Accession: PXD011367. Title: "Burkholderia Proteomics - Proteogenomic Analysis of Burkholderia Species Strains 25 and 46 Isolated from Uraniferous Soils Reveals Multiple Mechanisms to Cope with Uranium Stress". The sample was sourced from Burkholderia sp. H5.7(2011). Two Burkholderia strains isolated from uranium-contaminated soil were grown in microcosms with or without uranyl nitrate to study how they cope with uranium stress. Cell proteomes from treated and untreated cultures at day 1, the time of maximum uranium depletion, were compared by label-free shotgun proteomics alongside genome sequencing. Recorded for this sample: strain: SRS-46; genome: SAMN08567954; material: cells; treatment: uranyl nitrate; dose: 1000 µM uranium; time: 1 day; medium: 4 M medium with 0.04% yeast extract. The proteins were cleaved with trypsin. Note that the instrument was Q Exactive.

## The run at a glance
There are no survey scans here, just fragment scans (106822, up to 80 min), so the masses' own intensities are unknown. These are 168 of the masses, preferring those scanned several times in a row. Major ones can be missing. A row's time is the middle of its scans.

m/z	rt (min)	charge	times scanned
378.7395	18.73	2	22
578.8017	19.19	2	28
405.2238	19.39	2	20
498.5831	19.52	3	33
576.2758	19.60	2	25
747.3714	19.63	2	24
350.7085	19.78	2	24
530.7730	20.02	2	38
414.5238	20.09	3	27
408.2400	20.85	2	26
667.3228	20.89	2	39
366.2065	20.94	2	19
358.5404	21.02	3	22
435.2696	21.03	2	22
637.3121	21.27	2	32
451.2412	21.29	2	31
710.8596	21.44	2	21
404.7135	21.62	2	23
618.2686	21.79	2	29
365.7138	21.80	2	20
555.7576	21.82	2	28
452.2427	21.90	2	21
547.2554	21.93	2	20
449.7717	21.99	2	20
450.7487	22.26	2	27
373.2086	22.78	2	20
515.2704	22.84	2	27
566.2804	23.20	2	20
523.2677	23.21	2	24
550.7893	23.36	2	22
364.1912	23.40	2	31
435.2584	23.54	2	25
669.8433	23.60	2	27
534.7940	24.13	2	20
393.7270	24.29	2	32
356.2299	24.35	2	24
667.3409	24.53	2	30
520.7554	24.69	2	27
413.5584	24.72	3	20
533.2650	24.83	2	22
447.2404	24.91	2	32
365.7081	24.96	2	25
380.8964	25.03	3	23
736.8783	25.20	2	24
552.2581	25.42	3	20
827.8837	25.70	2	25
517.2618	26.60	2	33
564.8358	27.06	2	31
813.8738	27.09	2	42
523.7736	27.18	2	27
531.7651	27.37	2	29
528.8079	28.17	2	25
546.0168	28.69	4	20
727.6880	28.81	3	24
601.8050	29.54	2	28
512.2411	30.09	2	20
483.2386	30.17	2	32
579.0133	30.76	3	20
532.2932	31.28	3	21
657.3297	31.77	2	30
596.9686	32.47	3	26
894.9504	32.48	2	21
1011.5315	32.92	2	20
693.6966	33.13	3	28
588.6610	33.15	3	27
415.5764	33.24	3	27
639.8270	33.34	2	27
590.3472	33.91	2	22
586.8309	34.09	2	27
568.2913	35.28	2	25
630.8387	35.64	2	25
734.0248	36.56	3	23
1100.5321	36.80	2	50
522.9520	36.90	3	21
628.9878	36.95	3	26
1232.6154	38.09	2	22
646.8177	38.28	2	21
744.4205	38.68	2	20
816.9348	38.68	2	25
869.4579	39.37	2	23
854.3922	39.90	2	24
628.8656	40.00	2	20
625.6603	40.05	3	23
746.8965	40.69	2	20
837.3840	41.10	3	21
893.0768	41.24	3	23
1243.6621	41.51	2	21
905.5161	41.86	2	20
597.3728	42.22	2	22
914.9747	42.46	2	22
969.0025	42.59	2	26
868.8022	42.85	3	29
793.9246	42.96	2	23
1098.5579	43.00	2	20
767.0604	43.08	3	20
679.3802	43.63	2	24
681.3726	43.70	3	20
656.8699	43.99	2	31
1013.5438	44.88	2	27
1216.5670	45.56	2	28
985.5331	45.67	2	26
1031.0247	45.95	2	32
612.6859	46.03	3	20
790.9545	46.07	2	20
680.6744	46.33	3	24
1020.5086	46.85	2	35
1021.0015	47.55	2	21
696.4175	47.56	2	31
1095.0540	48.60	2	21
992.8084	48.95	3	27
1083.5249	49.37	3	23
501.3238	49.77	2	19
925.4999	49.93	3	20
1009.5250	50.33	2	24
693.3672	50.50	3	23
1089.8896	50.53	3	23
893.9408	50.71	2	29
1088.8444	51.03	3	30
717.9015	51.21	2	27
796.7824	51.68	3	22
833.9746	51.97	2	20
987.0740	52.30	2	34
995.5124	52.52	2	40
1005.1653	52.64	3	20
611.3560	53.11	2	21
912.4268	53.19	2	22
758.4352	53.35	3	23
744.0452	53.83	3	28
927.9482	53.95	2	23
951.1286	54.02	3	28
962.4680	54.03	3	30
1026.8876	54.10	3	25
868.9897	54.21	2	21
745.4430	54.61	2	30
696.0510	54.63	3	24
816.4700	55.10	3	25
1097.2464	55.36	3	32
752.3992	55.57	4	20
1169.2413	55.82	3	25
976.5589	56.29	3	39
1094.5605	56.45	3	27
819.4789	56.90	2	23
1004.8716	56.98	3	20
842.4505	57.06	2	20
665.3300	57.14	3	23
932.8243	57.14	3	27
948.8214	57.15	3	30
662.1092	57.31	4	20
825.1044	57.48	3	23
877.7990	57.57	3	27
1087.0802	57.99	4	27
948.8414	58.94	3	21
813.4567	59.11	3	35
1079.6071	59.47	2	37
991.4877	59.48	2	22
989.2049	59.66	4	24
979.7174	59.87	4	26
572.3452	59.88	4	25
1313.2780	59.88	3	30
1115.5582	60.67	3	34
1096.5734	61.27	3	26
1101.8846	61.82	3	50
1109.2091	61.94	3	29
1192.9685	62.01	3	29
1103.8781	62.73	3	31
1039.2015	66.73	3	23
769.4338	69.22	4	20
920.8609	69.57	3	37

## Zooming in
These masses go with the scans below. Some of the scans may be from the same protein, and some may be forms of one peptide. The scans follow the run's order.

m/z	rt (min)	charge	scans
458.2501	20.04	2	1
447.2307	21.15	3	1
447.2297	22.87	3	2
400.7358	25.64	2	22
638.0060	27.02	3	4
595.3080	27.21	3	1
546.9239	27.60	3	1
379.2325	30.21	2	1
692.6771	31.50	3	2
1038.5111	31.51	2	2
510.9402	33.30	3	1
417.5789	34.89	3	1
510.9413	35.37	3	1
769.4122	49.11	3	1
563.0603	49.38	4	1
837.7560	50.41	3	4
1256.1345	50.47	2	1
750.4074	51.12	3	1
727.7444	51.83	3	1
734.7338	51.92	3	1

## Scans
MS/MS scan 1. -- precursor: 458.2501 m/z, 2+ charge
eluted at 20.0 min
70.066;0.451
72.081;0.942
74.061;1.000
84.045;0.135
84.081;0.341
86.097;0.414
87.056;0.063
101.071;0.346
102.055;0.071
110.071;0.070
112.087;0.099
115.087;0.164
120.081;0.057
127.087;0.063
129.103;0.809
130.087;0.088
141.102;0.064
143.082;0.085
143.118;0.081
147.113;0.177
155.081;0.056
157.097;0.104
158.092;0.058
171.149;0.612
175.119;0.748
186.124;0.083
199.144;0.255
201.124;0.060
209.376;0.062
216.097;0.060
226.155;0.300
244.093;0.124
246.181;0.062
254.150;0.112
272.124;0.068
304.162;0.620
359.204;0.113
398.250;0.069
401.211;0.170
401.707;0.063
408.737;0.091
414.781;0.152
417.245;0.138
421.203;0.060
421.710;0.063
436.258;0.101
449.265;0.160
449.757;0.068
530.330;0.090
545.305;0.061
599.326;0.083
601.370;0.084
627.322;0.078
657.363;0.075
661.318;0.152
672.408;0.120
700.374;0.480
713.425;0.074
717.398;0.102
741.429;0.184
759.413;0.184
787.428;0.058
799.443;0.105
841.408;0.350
Candidate: GVDVQAAQK (0.80) or other (0.20)
Assignments:
* 72.081 = imm. V
* 84.045 = imm. Q-NH3
* 84.081 = imm. K-NH3
* 101.071 = imm. Q
* 129.103 = a2
* 130.087 = y1-NH3
* 147.113 = y1
* 157.097 = b2
* 272.124 = b3
* 417.245 = y4
* 545.305 = y5

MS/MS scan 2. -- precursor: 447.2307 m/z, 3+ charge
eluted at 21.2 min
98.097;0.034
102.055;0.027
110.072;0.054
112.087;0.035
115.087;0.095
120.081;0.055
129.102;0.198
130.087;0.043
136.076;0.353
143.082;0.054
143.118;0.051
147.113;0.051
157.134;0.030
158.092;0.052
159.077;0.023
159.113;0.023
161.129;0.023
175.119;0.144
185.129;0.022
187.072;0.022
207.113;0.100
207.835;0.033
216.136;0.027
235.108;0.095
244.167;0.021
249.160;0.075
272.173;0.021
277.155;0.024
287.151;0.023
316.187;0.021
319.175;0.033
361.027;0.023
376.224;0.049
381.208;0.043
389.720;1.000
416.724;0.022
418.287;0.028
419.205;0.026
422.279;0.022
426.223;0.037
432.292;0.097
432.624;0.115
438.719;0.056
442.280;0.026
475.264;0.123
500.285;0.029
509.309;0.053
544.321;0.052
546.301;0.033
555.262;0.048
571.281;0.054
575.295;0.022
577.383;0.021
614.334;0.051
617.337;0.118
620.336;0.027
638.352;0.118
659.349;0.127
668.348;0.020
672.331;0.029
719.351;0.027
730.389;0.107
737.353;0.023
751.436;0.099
Candidate: RGEVETIEHNR (0.90)
Assignments:
* 102.055 = imm. E
* 110.072 = imm. H
* 112.087 = imm. R-NH3
* 158.092 = y1-NH3
* 175.119 = y1
* 426.223 = y3
* 555.262 = y4
* 571.281 = b5
* 668.348 = y5
* 672.331 = b6
Another precursor seems to contribute: AAIESFKK [z=2] - b2 143.082, y1 147.113, y3 422.279, y4 509.309, y5 638.352, y6 751.436

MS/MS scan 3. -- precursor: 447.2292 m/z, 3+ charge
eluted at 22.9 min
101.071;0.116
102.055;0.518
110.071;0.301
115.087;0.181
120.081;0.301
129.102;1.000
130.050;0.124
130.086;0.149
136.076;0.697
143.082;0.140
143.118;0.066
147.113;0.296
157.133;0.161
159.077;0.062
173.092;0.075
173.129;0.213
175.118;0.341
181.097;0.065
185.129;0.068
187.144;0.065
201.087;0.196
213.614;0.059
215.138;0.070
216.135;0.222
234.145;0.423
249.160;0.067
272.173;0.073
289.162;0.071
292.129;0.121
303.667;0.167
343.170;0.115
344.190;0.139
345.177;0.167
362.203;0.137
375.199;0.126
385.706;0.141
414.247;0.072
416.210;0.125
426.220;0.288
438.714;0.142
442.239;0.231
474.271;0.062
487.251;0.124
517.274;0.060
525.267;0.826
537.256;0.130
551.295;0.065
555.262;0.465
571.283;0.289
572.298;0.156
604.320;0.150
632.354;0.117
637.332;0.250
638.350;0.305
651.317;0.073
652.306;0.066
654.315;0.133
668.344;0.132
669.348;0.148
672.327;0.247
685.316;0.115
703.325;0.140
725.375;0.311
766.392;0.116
The same precursor as scan 2, but 2 min later. Shared peaks include that scan's b5, b6, y1, y3, y4 and y5.
Candidate: RGEVETIEHNR (0.99)
Assignments:
* 102.055 = imm. E
* 110.071 = imm. H
* 175.118 = y1
* 213.614 = y3++
* 289.162 = y2
* 343.170 = b3
* 414.247 = a4
* 426.220 = y3
* 442.239 = b4
* 537.256 = y4-H2O
* 555.262 = y4
* 571.283 = b5
* 651.317 = y5-NH3
* 654.315 = b6-H2O
* 668.344 = y5
* 672.327 = b6
Another precursor seems to contribute: SKAEAESLYQSK [z=3] - y1 147.113, b2 216.135, y2 234.145, y3 362.203, b4 416.210, b5 487.251, y4 525.267, y5 638.350, b7 703.325

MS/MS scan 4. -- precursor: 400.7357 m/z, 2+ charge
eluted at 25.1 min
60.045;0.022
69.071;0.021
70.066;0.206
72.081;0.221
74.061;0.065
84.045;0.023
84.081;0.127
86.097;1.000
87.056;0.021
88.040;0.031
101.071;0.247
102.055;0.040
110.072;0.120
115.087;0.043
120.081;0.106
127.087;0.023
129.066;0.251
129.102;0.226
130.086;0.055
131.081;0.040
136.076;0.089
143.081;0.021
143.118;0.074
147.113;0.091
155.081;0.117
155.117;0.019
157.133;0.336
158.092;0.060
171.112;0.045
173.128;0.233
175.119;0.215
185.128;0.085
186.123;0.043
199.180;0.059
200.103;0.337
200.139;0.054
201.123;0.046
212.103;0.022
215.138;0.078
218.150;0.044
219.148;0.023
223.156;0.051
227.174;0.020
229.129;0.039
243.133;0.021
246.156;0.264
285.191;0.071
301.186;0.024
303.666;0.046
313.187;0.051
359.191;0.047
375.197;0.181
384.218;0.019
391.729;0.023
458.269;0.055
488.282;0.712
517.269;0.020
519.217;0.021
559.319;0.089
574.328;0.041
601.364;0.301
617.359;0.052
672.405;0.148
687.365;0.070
Candidate: GAAIIEAR (0.90)
Assignments:
* 84.045 = imm. E-H2O
* 86.097 = imm. L/I
* 101.071 = a2
* 102.055 = imm. E
* 115.087 = internal AA-CO
* 129.066 = b2
* 143.081 = internal AA
* 157.133 = internal AI-CO
* 158.092 = y1-NH3
* 175.119 = y1
* 185.128 = internal AI
* 199.180 = internal II-CO
* 200.103 = b3
* 215.138 = internal IE-CO
* 227.174 = internal II
* 229.129 = y2-NH3
* 243.133 = internal IE
* 246.156 = y2
* 285.191 = a4
* 301.186 = y5++
* 313.187 = b4
* 375.197 = y3
* 391.729 = parent-H2O++
* 488.282 = y4
* 601.364 = y5
* 672.405 = y6

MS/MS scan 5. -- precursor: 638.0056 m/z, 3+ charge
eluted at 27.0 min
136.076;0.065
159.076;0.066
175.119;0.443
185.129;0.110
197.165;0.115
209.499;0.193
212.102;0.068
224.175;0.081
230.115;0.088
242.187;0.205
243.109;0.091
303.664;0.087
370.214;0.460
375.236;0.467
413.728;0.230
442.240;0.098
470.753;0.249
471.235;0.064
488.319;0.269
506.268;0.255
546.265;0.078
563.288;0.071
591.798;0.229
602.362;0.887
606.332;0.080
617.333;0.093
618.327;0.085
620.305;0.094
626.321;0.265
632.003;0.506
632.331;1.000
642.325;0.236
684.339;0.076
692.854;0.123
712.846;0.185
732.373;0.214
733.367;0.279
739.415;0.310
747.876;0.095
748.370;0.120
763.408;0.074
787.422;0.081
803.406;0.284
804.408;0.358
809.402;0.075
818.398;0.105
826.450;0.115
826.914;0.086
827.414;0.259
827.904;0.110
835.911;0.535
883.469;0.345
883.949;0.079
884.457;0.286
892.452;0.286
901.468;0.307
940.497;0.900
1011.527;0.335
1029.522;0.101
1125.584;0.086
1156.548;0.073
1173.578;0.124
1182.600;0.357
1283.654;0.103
Candidate: no reliable match

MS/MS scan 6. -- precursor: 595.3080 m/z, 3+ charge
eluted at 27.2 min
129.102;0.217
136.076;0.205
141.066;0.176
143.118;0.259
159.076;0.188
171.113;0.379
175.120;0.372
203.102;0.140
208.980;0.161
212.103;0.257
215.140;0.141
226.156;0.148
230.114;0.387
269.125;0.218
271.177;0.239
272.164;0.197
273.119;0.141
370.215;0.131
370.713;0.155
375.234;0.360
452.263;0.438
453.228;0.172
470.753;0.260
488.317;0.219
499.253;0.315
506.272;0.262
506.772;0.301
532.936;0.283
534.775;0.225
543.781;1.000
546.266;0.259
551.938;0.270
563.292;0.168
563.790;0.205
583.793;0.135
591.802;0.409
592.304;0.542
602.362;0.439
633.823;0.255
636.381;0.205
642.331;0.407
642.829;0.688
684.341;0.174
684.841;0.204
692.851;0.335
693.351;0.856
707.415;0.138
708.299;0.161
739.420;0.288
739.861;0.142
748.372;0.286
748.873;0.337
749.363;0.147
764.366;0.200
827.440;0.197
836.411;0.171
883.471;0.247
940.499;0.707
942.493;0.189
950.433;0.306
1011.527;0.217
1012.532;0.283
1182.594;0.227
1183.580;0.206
Candidate: not identified

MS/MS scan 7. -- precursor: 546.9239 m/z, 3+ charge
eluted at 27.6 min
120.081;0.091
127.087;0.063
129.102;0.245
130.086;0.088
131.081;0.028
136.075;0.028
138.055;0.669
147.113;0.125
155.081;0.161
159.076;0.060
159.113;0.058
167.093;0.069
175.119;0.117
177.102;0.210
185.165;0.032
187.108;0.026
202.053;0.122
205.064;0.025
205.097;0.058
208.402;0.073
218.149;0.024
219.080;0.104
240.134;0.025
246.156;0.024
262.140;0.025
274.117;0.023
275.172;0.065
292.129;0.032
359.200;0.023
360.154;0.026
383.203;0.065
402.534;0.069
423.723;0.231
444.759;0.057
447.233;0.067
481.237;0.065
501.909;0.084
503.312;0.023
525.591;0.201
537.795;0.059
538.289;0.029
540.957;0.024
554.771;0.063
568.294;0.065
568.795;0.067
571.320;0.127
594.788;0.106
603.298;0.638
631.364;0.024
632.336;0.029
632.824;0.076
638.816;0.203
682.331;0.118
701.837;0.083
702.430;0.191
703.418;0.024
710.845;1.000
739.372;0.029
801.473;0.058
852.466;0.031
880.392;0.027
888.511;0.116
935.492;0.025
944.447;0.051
Candidate: AM(+15.99)GSAPFDEEGVRTR (0.99)
Assignments:
* 120.081 = imm. F
* 131.081 = internal SA-CO
* 155.081 = b2-CH4SO
* 159.076 = internal SA
* 175.119 = y1
* 205.064 = internal M(+15.99)G
* 219.080 = b2
* 359.200 = y6++
* 360.154 = internal PFD
* 423.723 = y7++
* 481.237 = y8++
* 525.591 = parent-CH4SO+++
* 554.771 = y9++
* 594.788 = y10-NH3++
* 603.298 = y10++
* 638.816 = y11++
* 682.331 = y12++
* 701.837 = y13-H2O++
* 710.845 = y13++
* 944.447 = y8-NH3

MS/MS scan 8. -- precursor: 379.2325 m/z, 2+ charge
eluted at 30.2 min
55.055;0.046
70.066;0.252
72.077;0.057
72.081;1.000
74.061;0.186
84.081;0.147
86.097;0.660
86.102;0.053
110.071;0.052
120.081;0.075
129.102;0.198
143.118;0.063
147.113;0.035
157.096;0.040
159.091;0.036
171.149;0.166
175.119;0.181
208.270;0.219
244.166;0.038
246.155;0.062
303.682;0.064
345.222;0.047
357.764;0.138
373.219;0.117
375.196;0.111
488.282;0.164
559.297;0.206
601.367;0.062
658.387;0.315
Candidate: VGLLEAR (0.99)
Assignments:
* 72.081 = imm. V
* 86.097 = imm. L/I
* 129.102 = a2
* 157.096 = b2
* 175.119 = y1
* 246.155 = y2
* 375.196 = y3
* 488.282 = y4
* 601.367 = y5
* 658.387 = y6

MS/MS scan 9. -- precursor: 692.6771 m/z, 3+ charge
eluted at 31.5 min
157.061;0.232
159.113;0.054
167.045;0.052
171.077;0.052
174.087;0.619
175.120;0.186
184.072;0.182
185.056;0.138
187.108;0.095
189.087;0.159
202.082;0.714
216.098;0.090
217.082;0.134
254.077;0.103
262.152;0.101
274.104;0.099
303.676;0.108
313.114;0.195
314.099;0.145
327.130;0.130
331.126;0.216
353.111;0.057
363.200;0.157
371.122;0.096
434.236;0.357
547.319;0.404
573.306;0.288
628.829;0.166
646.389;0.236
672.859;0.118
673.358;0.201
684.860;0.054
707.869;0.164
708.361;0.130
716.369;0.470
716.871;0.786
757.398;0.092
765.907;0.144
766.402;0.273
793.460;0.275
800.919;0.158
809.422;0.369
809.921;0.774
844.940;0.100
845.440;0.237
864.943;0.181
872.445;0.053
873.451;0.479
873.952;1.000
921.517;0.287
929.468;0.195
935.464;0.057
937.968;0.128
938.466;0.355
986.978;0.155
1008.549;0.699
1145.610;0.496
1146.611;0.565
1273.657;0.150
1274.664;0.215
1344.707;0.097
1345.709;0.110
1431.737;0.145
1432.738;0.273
Candidate: NSEGASVSAQHSQFVLATSR (0.99)
Assignments:
* 159.113 = internal SV-CO
* 171.077 = internal TS-H2O
* 174.087 = a2
* 175.120 = y1
* 184.072 = b2-H2O
* 185.056 = b2-NH3
* 187.108 = internal SV
* 189.087 = internal TS
* 202.082 = b2
* 216.098 = internal SQ
* 217.082 = internal SE
* 262.152 = y2
* 274.104 = internal SEG
* 313.114 = b3-H2O
* 314.099 = b3-NH3
* 331.126 = b3
* 363.200 = y3
* 371.122 = b4-NH3
* 434.236 = y4
* 547.319 = y5
* 573.306 = y10++
* 628.829 = y11-NH3++
* 646.389 = y6
* 672.859 = y12++
* 716.369 = y13++
* 716.871 = y13++ isotope
* 757.398 = y14-NH3++
* 765.907 = y14++
* 793.460 = y7
* 800.919 = y15-NH3++
* 809.422 = y15++
* 844.940 = y16++
* 864.943 = y17-NH3++
* 873.451 = y17++
* 873.952 = y17++ isotope
* 921.517 = y8
* 929.468 = y18-NH3++
* 937.968 = y18++
* 1008.549 = y9
* 1145.610 = y10
* 1146.611 = y10 isotope
* 1273.657 = y11
* 1274.664 = y11 isotope
* 1344.707 = y12
* 1345.709 = y12 isotope
* 1431.737 = y13

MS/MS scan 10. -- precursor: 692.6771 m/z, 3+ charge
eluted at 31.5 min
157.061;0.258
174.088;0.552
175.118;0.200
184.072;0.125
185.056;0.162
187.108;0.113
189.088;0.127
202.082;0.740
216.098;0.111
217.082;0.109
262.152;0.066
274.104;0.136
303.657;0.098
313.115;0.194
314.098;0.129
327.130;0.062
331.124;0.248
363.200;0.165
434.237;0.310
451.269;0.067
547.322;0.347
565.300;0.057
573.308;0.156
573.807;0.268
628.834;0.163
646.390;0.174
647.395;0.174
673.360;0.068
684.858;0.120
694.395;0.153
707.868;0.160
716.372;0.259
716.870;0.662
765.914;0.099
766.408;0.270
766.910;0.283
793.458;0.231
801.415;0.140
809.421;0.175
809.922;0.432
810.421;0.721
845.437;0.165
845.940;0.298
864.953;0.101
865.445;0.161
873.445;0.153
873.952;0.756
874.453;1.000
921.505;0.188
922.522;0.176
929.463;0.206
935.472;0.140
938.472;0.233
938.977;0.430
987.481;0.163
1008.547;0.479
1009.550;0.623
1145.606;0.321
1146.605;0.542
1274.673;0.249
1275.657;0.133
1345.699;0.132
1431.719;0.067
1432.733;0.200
Same precursor as scan 9 and at about the same time. The peaks in common include that scan's y9, y10, y10++, y13, y13++, y14++, y15++ and y17++.
Candidate: NSEGASVSAQHSQFVLATSR (0.99)
Assignments:
* 174.088 = a2
* 175.118 = y1
* 184.072 = b2-H2O
* 185.056 = b2-NH3
* 202.082 = b2
* 216.098 = internal GAS
* 262.152 = y2
* 274.104 = internal SEG
* 313.115 = b3-H2O
* 314.098 = b3-NH3
* 331.124 = b3
* 363.200 = y3
* 434.237 = y4
* 547.322 = y5
* 573.308 = y10++
* 646.390 = y6
* 716.372 = y13++
* 765.914 = y14++
* 793.458 = y7
* 809.421 = y15++
* 873.445 = y17++
* 921.505 = y8
* 929.463 = y18-NH3++
* 1008.547 = y9
* 1145.606 = y10
* 1431.719 = y13

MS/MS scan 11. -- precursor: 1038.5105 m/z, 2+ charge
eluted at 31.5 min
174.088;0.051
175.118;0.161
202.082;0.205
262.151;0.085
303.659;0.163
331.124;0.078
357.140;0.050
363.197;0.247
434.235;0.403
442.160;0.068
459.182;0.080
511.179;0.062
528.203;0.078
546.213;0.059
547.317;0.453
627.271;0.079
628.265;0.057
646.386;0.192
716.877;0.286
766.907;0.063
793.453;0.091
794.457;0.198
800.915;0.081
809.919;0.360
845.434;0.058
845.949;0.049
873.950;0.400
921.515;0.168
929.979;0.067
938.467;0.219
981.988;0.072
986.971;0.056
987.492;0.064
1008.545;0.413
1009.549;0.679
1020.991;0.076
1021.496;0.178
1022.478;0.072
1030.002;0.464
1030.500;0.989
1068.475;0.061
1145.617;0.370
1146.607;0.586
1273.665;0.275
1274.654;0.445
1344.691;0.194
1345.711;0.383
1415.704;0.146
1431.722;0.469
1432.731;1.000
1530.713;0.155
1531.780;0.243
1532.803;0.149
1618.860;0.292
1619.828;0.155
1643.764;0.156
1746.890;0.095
The same neutral mass as scan 9, at another charge and at about the same time. The peaks in common include that scan's y6, y7, y8, y9, y10, y11, y12 and y13.
Candidate: NSEGASVSAQHSQFVLATSR (0.99)
Assignments:
* 174.088 = a2
* 175.118 = y1
* 202.082 = b2
* 262.151 = y2
* 331.124 = b3
* 363.197 = y3
* 434.235 = y4
* 442.160 = b5-NH3
* 459.182 = b5
* 528.203 = b6-H2O
* 546.213 = b6
* 547.317 = y5
* 627.271 = b7-H2O
* 628.265 = b7-NH3
* 646.386 = y6
* 793.453 = y7
* 800.915 = y15-NH3++
* 921.515 = y8
* 1008.545 = y9
* 1030.002 = parent-NH3++
* 1030.500 = parent-NH3++ isotope
* 1068.475 = b11
* 1145.617 = y10
* 1273.665 = y11
* 1344.691 = y12
* 1431.722 = y13

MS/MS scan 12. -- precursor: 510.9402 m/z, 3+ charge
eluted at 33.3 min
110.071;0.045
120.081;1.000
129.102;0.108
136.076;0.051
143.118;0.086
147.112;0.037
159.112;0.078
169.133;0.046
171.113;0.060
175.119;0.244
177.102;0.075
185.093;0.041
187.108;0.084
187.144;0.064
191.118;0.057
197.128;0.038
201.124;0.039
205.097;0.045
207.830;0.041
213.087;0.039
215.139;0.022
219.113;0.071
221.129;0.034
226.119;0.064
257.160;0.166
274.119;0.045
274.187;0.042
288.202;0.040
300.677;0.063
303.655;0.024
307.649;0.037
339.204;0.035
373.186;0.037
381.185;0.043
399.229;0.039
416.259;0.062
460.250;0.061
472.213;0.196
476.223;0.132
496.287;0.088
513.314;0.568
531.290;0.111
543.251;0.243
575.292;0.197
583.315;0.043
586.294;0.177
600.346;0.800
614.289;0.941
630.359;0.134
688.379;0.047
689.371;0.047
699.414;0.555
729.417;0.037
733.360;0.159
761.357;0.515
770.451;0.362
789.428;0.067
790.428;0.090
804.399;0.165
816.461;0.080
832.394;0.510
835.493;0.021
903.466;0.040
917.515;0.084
Candidate: RAEDAAFAVSPQIR (0.99)
Assignments:
* 120.081 = imm. F
* 143.118 = internal AV-CO
* 159.112 = internal VS-CO
* 171.113 = internal AV
* 175.119 = y1
* 185.093 = internal SP
* 187.108 = internal VS
* 191.118 = internal AF-CO
* 219.113 = internal AF
* 226.119 = internal PQ
* 257.160 = y4++
* 288.202 = y2
* 300.677 = y5++
* 307.649 = b6++
* 339.204 = internal PQI
* 381.185 = b7++
* 416.259 = y3
* 472.213 = b4
* 496.287 = y4-NH3
* 513.314 = y4
* 543.251 = b5
* 583.315 = y5-NH3
* 586.294 = a6
* 600.346 = y5
* 614.289 = b6
* 699.414 = y6
* 733.360 = a7
* 761.357 = b7
* 770.451 = y7
* 804.399 = a8
* 832.394 = b8
* 917.515 = y8

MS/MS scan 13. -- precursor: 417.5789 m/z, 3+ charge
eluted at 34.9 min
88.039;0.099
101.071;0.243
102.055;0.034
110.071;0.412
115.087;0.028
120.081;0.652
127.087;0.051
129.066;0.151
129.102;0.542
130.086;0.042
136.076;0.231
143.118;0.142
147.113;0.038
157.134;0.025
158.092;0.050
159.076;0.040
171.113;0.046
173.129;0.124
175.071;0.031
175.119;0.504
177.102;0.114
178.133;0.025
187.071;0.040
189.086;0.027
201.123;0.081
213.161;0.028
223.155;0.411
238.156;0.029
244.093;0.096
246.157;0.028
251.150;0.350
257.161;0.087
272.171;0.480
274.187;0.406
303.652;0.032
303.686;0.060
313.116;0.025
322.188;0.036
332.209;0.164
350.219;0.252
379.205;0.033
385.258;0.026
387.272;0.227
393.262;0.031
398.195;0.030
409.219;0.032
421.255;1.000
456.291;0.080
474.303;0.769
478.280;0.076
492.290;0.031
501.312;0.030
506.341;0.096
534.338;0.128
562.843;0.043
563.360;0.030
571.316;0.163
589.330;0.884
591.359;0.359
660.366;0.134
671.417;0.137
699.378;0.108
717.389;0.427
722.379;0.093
Candidate: HIVAIGADSIVR (0.99)
Assignments:
* 88.039 = imm. D
* 101.071 = internal GA-CO
* 110.071 = imm. H
* 129.066 = internal GA
* 143.118 = internal VA-CO
* 158.092 = y1-NH3
* 159.076 = internal AD-CO
* 171.113 = internal VA
* 173.129 = internal SI-CO
* 175.119 = y1
* 187.071 = internal AD
* 201.123 = internal SI
* 213.161 = internal IV
* 223.155 = a2
* 244.093 = internal GAD
* 251.150 = b2
* 257.161 = y2-NH3
* 274.187 = y2
* 332.209 = b3-H2O
* 350.219 = b3
* 387.272 = y3
* 393.262 = a4
* 421.255 = b4
* 456.291 = y4-H2O
* 474.303 = y4
* 506.341 = a5
* 534.338 = b5
* 571.316 = y5-H2O
* 589.330 = y5
* 591.359 = b6
* 660.366 = y6
* 699.378 = y7-H2O
* 717.389 = y7

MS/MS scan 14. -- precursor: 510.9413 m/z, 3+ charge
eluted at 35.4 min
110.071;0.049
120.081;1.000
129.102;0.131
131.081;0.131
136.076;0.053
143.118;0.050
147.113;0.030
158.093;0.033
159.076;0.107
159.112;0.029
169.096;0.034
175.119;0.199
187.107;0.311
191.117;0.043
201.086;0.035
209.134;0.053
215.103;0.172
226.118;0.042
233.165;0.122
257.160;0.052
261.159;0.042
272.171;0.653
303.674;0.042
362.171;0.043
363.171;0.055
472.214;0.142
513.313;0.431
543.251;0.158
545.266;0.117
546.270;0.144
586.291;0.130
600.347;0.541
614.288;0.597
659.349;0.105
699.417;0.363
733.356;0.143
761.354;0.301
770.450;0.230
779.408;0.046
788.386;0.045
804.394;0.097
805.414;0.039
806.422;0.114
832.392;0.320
Same precursor as scan 12, but 2 min later. The peaks in common include that scan's b7, b8, y1, y4, y4++, y5, y6 and y7.
Candidate: RAEDAAFAVSPQIR (0.99)
Assignments:
* 120.081 = imm. F
* 158.093 = y1-NH3
* 159.112 = internal VS-CO
* 169.096 = internal VS-H2O
* 175.119 = y1
* 187.107 = internal VS
* 201.086 = internal AE
* 226.118 = internal PQ
* 257.160 = y4++
* 472.214 = b4
* 513.313 = y4
* 543.251 = b5
* 586.291 = a6
* 600.347 = y5
* 614.288 = b6
* 699.417 = y6
* 733.356 = a7
* 761.354 = b7
* 770.450 = y7
* 804.394 = a8
* 832.392 = b8

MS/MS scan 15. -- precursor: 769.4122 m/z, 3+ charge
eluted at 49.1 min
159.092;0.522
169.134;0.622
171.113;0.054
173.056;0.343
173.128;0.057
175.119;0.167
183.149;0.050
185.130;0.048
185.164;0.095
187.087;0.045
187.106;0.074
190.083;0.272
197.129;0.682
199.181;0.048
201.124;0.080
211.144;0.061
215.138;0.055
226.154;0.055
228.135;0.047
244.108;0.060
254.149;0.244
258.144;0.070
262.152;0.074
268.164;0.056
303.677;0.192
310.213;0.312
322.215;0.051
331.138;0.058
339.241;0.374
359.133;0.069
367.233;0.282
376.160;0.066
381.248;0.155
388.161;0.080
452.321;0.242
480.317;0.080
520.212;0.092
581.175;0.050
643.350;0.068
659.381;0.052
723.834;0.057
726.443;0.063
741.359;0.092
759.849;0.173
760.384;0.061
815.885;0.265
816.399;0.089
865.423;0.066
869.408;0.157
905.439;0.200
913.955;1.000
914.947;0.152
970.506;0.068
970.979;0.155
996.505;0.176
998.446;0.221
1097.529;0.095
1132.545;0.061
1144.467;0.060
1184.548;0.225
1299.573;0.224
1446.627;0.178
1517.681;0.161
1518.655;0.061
Candidate: LGPVIPVLAFDSVEQGEH(+57.02)VSR (0.50) or LGPVIPVLAFDSVEQGE(+57.02)HVSR (0.25) or other (0.25)
Too few site-determining ions to place the modification firmly.
Assignments (first sequence):
* 171.113 = b2
* 175.119 = y1
* 254.149 = internal GPV
* 262.152 = y2
* 268.164 = b3
* 310.213 = internal PVI
* 367.233 = b4
* 381.248 = internal PVLA
* 452.321 = a5
* 480.317 = b5
* 723.834 = y12++
* 741.359 = y6
* 815.885 = y14++
* 865.423 = y15++
* 869.408 = y7
* 905.439 = y16-NH3++
* 913.955 = y16++
* 970.506 = y17++
* 998.446 = y8
* 1097.529 = y9
* 1184.548 = y10
* 1299.573 = y11
* 1446.627 = y12
* 1517.681 = y13

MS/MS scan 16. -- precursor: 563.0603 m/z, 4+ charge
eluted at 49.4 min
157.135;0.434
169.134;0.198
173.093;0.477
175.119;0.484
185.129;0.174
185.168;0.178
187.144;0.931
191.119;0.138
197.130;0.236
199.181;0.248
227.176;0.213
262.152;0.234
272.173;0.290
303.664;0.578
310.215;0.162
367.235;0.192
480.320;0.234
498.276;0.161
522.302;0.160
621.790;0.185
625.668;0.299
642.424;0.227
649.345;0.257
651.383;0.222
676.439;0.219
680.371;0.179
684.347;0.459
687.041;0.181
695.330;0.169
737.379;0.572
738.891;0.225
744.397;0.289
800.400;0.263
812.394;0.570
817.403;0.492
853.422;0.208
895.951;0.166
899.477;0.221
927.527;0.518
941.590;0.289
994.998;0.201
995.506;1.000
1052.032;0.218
Candidate: LGPVIPVLAFDSVEQGEHVSR (0.90)
Assignments:
* 175.119 = y1
* 262.152 = y2
* 310.215 = internal PVI
* 367.235 = b4
* 480.320 = b5
* 498.276 = y4
* 621.790 = y11++
* 676.439 = b7
* 684.347 = y6
* 695.330 = y12++
* 812.394 = y7

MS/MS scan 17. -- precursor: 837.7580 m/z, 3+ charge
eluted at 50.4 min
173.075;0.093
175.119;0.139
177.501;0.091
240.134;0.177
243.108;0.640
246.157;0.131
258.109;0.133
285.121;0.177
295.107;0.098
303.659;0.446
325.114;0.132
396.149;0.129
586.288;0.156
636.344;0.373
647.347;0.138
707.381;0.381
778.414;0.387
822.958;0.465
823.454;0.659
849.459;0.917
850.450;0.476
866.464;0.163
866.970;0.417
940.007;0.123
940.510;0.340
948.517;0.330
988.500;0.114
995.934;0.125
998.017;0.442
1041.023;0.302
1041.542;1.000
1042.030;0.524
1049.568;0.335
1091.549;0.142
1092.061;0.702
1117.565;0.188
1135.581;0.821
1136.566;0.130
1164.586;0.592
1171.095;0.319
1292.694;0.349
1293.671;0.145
Candidate: GNASTSDFSPAAIKDTVAAAYNIAR (0.99)
Assignments:
* 175.119 = y1
* 240.134 = internal PAA
* 243.108 = b3
* 246.157 = y2
* 636.344 = y5
* 707.381 = y6
* 778.414 = y7
* 822.958 = y16++
* 823.454 = y16++ isotope
* 849.459 = y8
* 866.464 = y17++
* 940.007 = y18++
* 948.517 = y9
* 988.500 = y19-H2O++
* 1041.023 = y20++
* 1049.568 = y10
* 1091.549 = y21++
* 1164.586 = y11
* 1292.694 = y12

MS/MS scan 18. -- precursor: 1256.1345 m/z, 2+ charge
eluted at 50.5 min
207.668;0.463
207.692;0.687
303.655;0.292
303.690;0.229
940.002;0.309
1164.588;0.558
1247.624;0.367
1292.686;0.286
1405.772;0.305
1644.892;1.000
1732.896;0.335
Same neutral mass as scan 17, in a different charge state and at about the same time. The peaks in common include that scan's y11, y12 and y18++.
Candidate: GNASTSDFSPAAIKDTVAAAYNIAR (0.60) or other (0.40)
Assignments:
* 940.002 = y18++
* 1164.588 = y11
* 1292.686 = y12
* 1405.772 = y13
* 1644.892 = y16

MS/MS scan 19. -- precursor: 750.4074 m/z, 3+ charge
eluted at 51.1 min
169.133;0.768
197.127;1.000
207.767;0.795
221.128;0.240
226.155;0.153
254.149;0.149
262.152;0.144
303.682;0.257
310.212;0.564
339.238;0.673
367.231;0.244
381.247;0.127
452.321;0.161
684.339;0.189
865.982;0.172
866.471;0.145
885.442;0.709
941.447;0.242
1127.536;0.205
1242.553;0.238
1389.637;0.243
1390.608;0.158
The same neutral mass as scan 16, at another charge, but 2 min later. The peaks in common include scan 16's b4, y2 and y6.
Candidate: LGPVIPVLAFDSVEQGEHVSR (0.90)
Assignments:
* 254.149 = internal GPV
* 262.152 = y2
* 310.212 = internal PVI
* 339.238 = a4
* 367.231 = b4
* 381.247 = internal PVLA
* 684.339 = y6
* 885.442 = y16++
* 941.447 = y8
* 1127.536 = y10
* 1242.553 = y11
* 1389.637 = y12

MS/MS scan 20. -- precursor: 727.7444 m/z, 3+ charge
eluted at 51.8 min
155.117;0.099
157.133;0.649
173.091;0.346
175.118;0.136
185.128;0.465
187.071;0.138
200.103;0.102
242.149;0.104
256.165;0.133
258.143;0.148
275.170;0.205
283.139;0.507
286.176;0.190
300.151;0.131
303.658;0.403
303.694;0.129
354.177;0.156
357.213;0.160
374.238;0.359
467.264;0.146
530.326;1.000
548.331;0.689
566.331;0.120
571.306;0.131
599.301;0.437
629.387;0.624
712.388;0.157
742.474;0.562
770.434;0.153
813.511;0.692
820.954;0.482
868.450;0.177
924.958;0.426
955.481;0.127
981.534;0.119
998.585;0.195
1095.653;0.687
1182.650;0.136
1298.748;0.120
Candidate: ALGEEVISSLSPGQALVGVVQK (0.99)
Assignments:
* 157.133 = a2
* 185.128 = b2
* 187.071 = internal GE
* 200.103 = internal QA
* 242.149 = b3
* 256.165 = internal VGV
* 258.143 = y2-NH3
* 275.170 = y2
* 283.139 = internal PGQ
* 354.177 = internal PGQA
* 357.213 = y3-NH3
* 374.238 = y3
* 530.326 = y5
* 548.331 = y11++
* 566.331 = internal PGQALV
* 571.306 = a6
* 599.301 = b6
* 629.387 = y6
* 712.388 = b7
* 742.474 = y7
* 813.511 = y8
* 868.450 = b9-H2O
* 981.534 = b10-H2O
* 998.585 = y10
* 1095.653 = y11

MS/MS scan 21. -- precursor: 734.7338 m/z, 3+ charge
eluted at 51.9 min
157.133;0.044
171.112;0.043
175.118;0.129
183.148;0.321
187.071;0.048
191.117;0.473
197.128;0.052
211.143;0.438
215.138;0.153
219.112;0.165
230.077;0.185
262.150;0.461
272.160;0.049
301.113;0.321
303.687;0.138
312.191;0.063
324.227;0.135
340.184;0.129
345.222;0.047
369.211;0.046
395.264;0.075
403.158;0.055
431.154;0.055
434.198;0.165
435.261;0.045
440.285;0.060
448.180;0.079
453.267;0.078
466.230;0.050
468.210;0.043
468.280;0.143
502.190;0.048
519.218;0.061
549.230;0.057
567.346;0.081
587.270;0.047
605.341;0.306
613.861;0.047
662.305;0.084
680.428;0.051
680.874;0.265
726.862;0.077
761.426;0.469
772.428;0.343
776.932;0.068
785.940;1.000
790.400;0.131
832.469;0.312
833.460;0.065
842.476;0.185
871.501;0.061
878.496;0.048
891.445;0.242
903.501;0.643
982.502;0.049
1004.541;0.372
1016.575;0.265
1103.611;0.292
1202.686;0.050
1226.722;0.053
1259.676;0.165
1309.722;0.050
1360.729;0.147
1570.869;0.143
Candidate: AFNDALPLTGVVLTKLDGDSR (0.99)
Assignments:
* 175.118 = y1
* 183.148 = internal LP-CO
* 187.071 = internal DA
* 191.117 = a2
* 197.128 = internal LT-H2O
* 211.143 = internal LP
* 215.138 = internal LT
* 219.112 = b2
* 230.077 = internal ND
* 262.150 = y2
* 272.160 = internal LTG
* 301.113 = internal NDA
* 312.191 = internal PLT
* 324.227 = internal LPL
* 369.211 = internal PLTG
* 395.264 = internal ALPL
* 431.154 = b4-NH3
* 434.198 = y4
* 448.180 = b4
* 468.280 = internal PLTGV
* 502.190 = b5-NH3
* 519.218 = b5
* 549.230 = y5
* 567.346 = internal PLTGVV
* 662.305 = y6
* 680.874 = y13++
* 776.932 = y15-H2O++
* 785.940 = y15++
* 790.400 = y7
* 842.476 = y16++
* 891.445 = y8
* 982.502 = b10-H2O
* 1004.541 = y9
* 1103.611 = y10
* 1202.686 = y11
* 1259.676 = y12
* 1360.729 = y13
* 1570.869 = y15

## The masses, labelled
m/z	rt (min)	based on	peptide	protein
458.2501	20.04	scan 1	GVDVQAAQK (uncertain)	ffh, if the peptide is right
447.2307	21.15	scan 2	RGEVETIEHNR	pmbA
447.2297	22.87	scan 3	RGEVETIEHNR	pmbA
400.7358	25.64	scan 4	GAAIIEAR	mdh
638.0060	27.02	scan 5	unknown	-
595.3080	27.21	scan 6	unknown	-
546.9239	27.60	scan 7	AM(+15.99)GSAPFDEEGVRTR	pmbA
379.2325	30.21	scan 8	VGLLEAR	a variant or close relative of Alcohol dehydrogenase (A0ABD6Q109)
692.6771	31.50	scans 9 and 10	NSEGASVSAQHSQFVLATSR	pmbA
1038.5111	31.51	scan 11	NSEGASVSAQHSQFVLATSR	pmbA
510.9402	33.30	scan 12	RAEDAAFAVSPQIR	pmbA
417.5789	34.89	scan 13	HIVAIGADSIVR	pmbA
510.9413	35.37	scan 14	RAEDAAFAVSPQIR	pmbA
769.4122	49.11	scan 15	LGPVIPVLAFDSVEQGEH(+57.02)VSR (only a guess)	2-dehydro-3-deoxy-phosphogluconate aldolase (A0A2S8J358), if the peptide is right
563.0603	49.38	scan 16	LGPVIPVLAFDSVEQGEHVSR	2-dehydro-3-deoxy-phosphogluconate aldolase (A0A2S8J358)
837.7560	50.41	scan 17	GNASTSDFSPAAIKDTVAAAYNIAR	pmbA
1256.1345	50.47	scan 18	GNASTSDFSPAAIKDTVAAAYNIAR (uncertain)	pmbA, if the peptide is right
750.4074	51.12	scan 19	LGPVIPVLAFDSVEQGEHVSR	2-dehydro-3-deoxy-phosphogluconate aldolase (A0A2S8J358)
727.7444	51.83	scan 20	ALGEEVISSLSPGQALVGVVQK	ffh
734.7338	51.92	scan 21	AFNDALPLTGVVLTKLDGDSR	ffh

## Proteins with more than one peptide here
- Scans 2, 3, 7, 9, 10, 11, 12, 13, 14 and 17: 6 peptides of Metalloprotease PmbA (pmbA, A0A102MNM3, Burkholderia ubonensis). These scans cover residues 54-64, 79-103, 145-178, 302-316 and 427-438 of its 456 residues. Scan 18 may belong here too.
- Scans 20 and 21: 2 peptides of Signal recognition particle protein (ffh, A0AAU8UB45, Burkholderia ubonensis). These scans cover residues 59-80 and 239-259 of its 455 residues. Scan 1 may belong here too.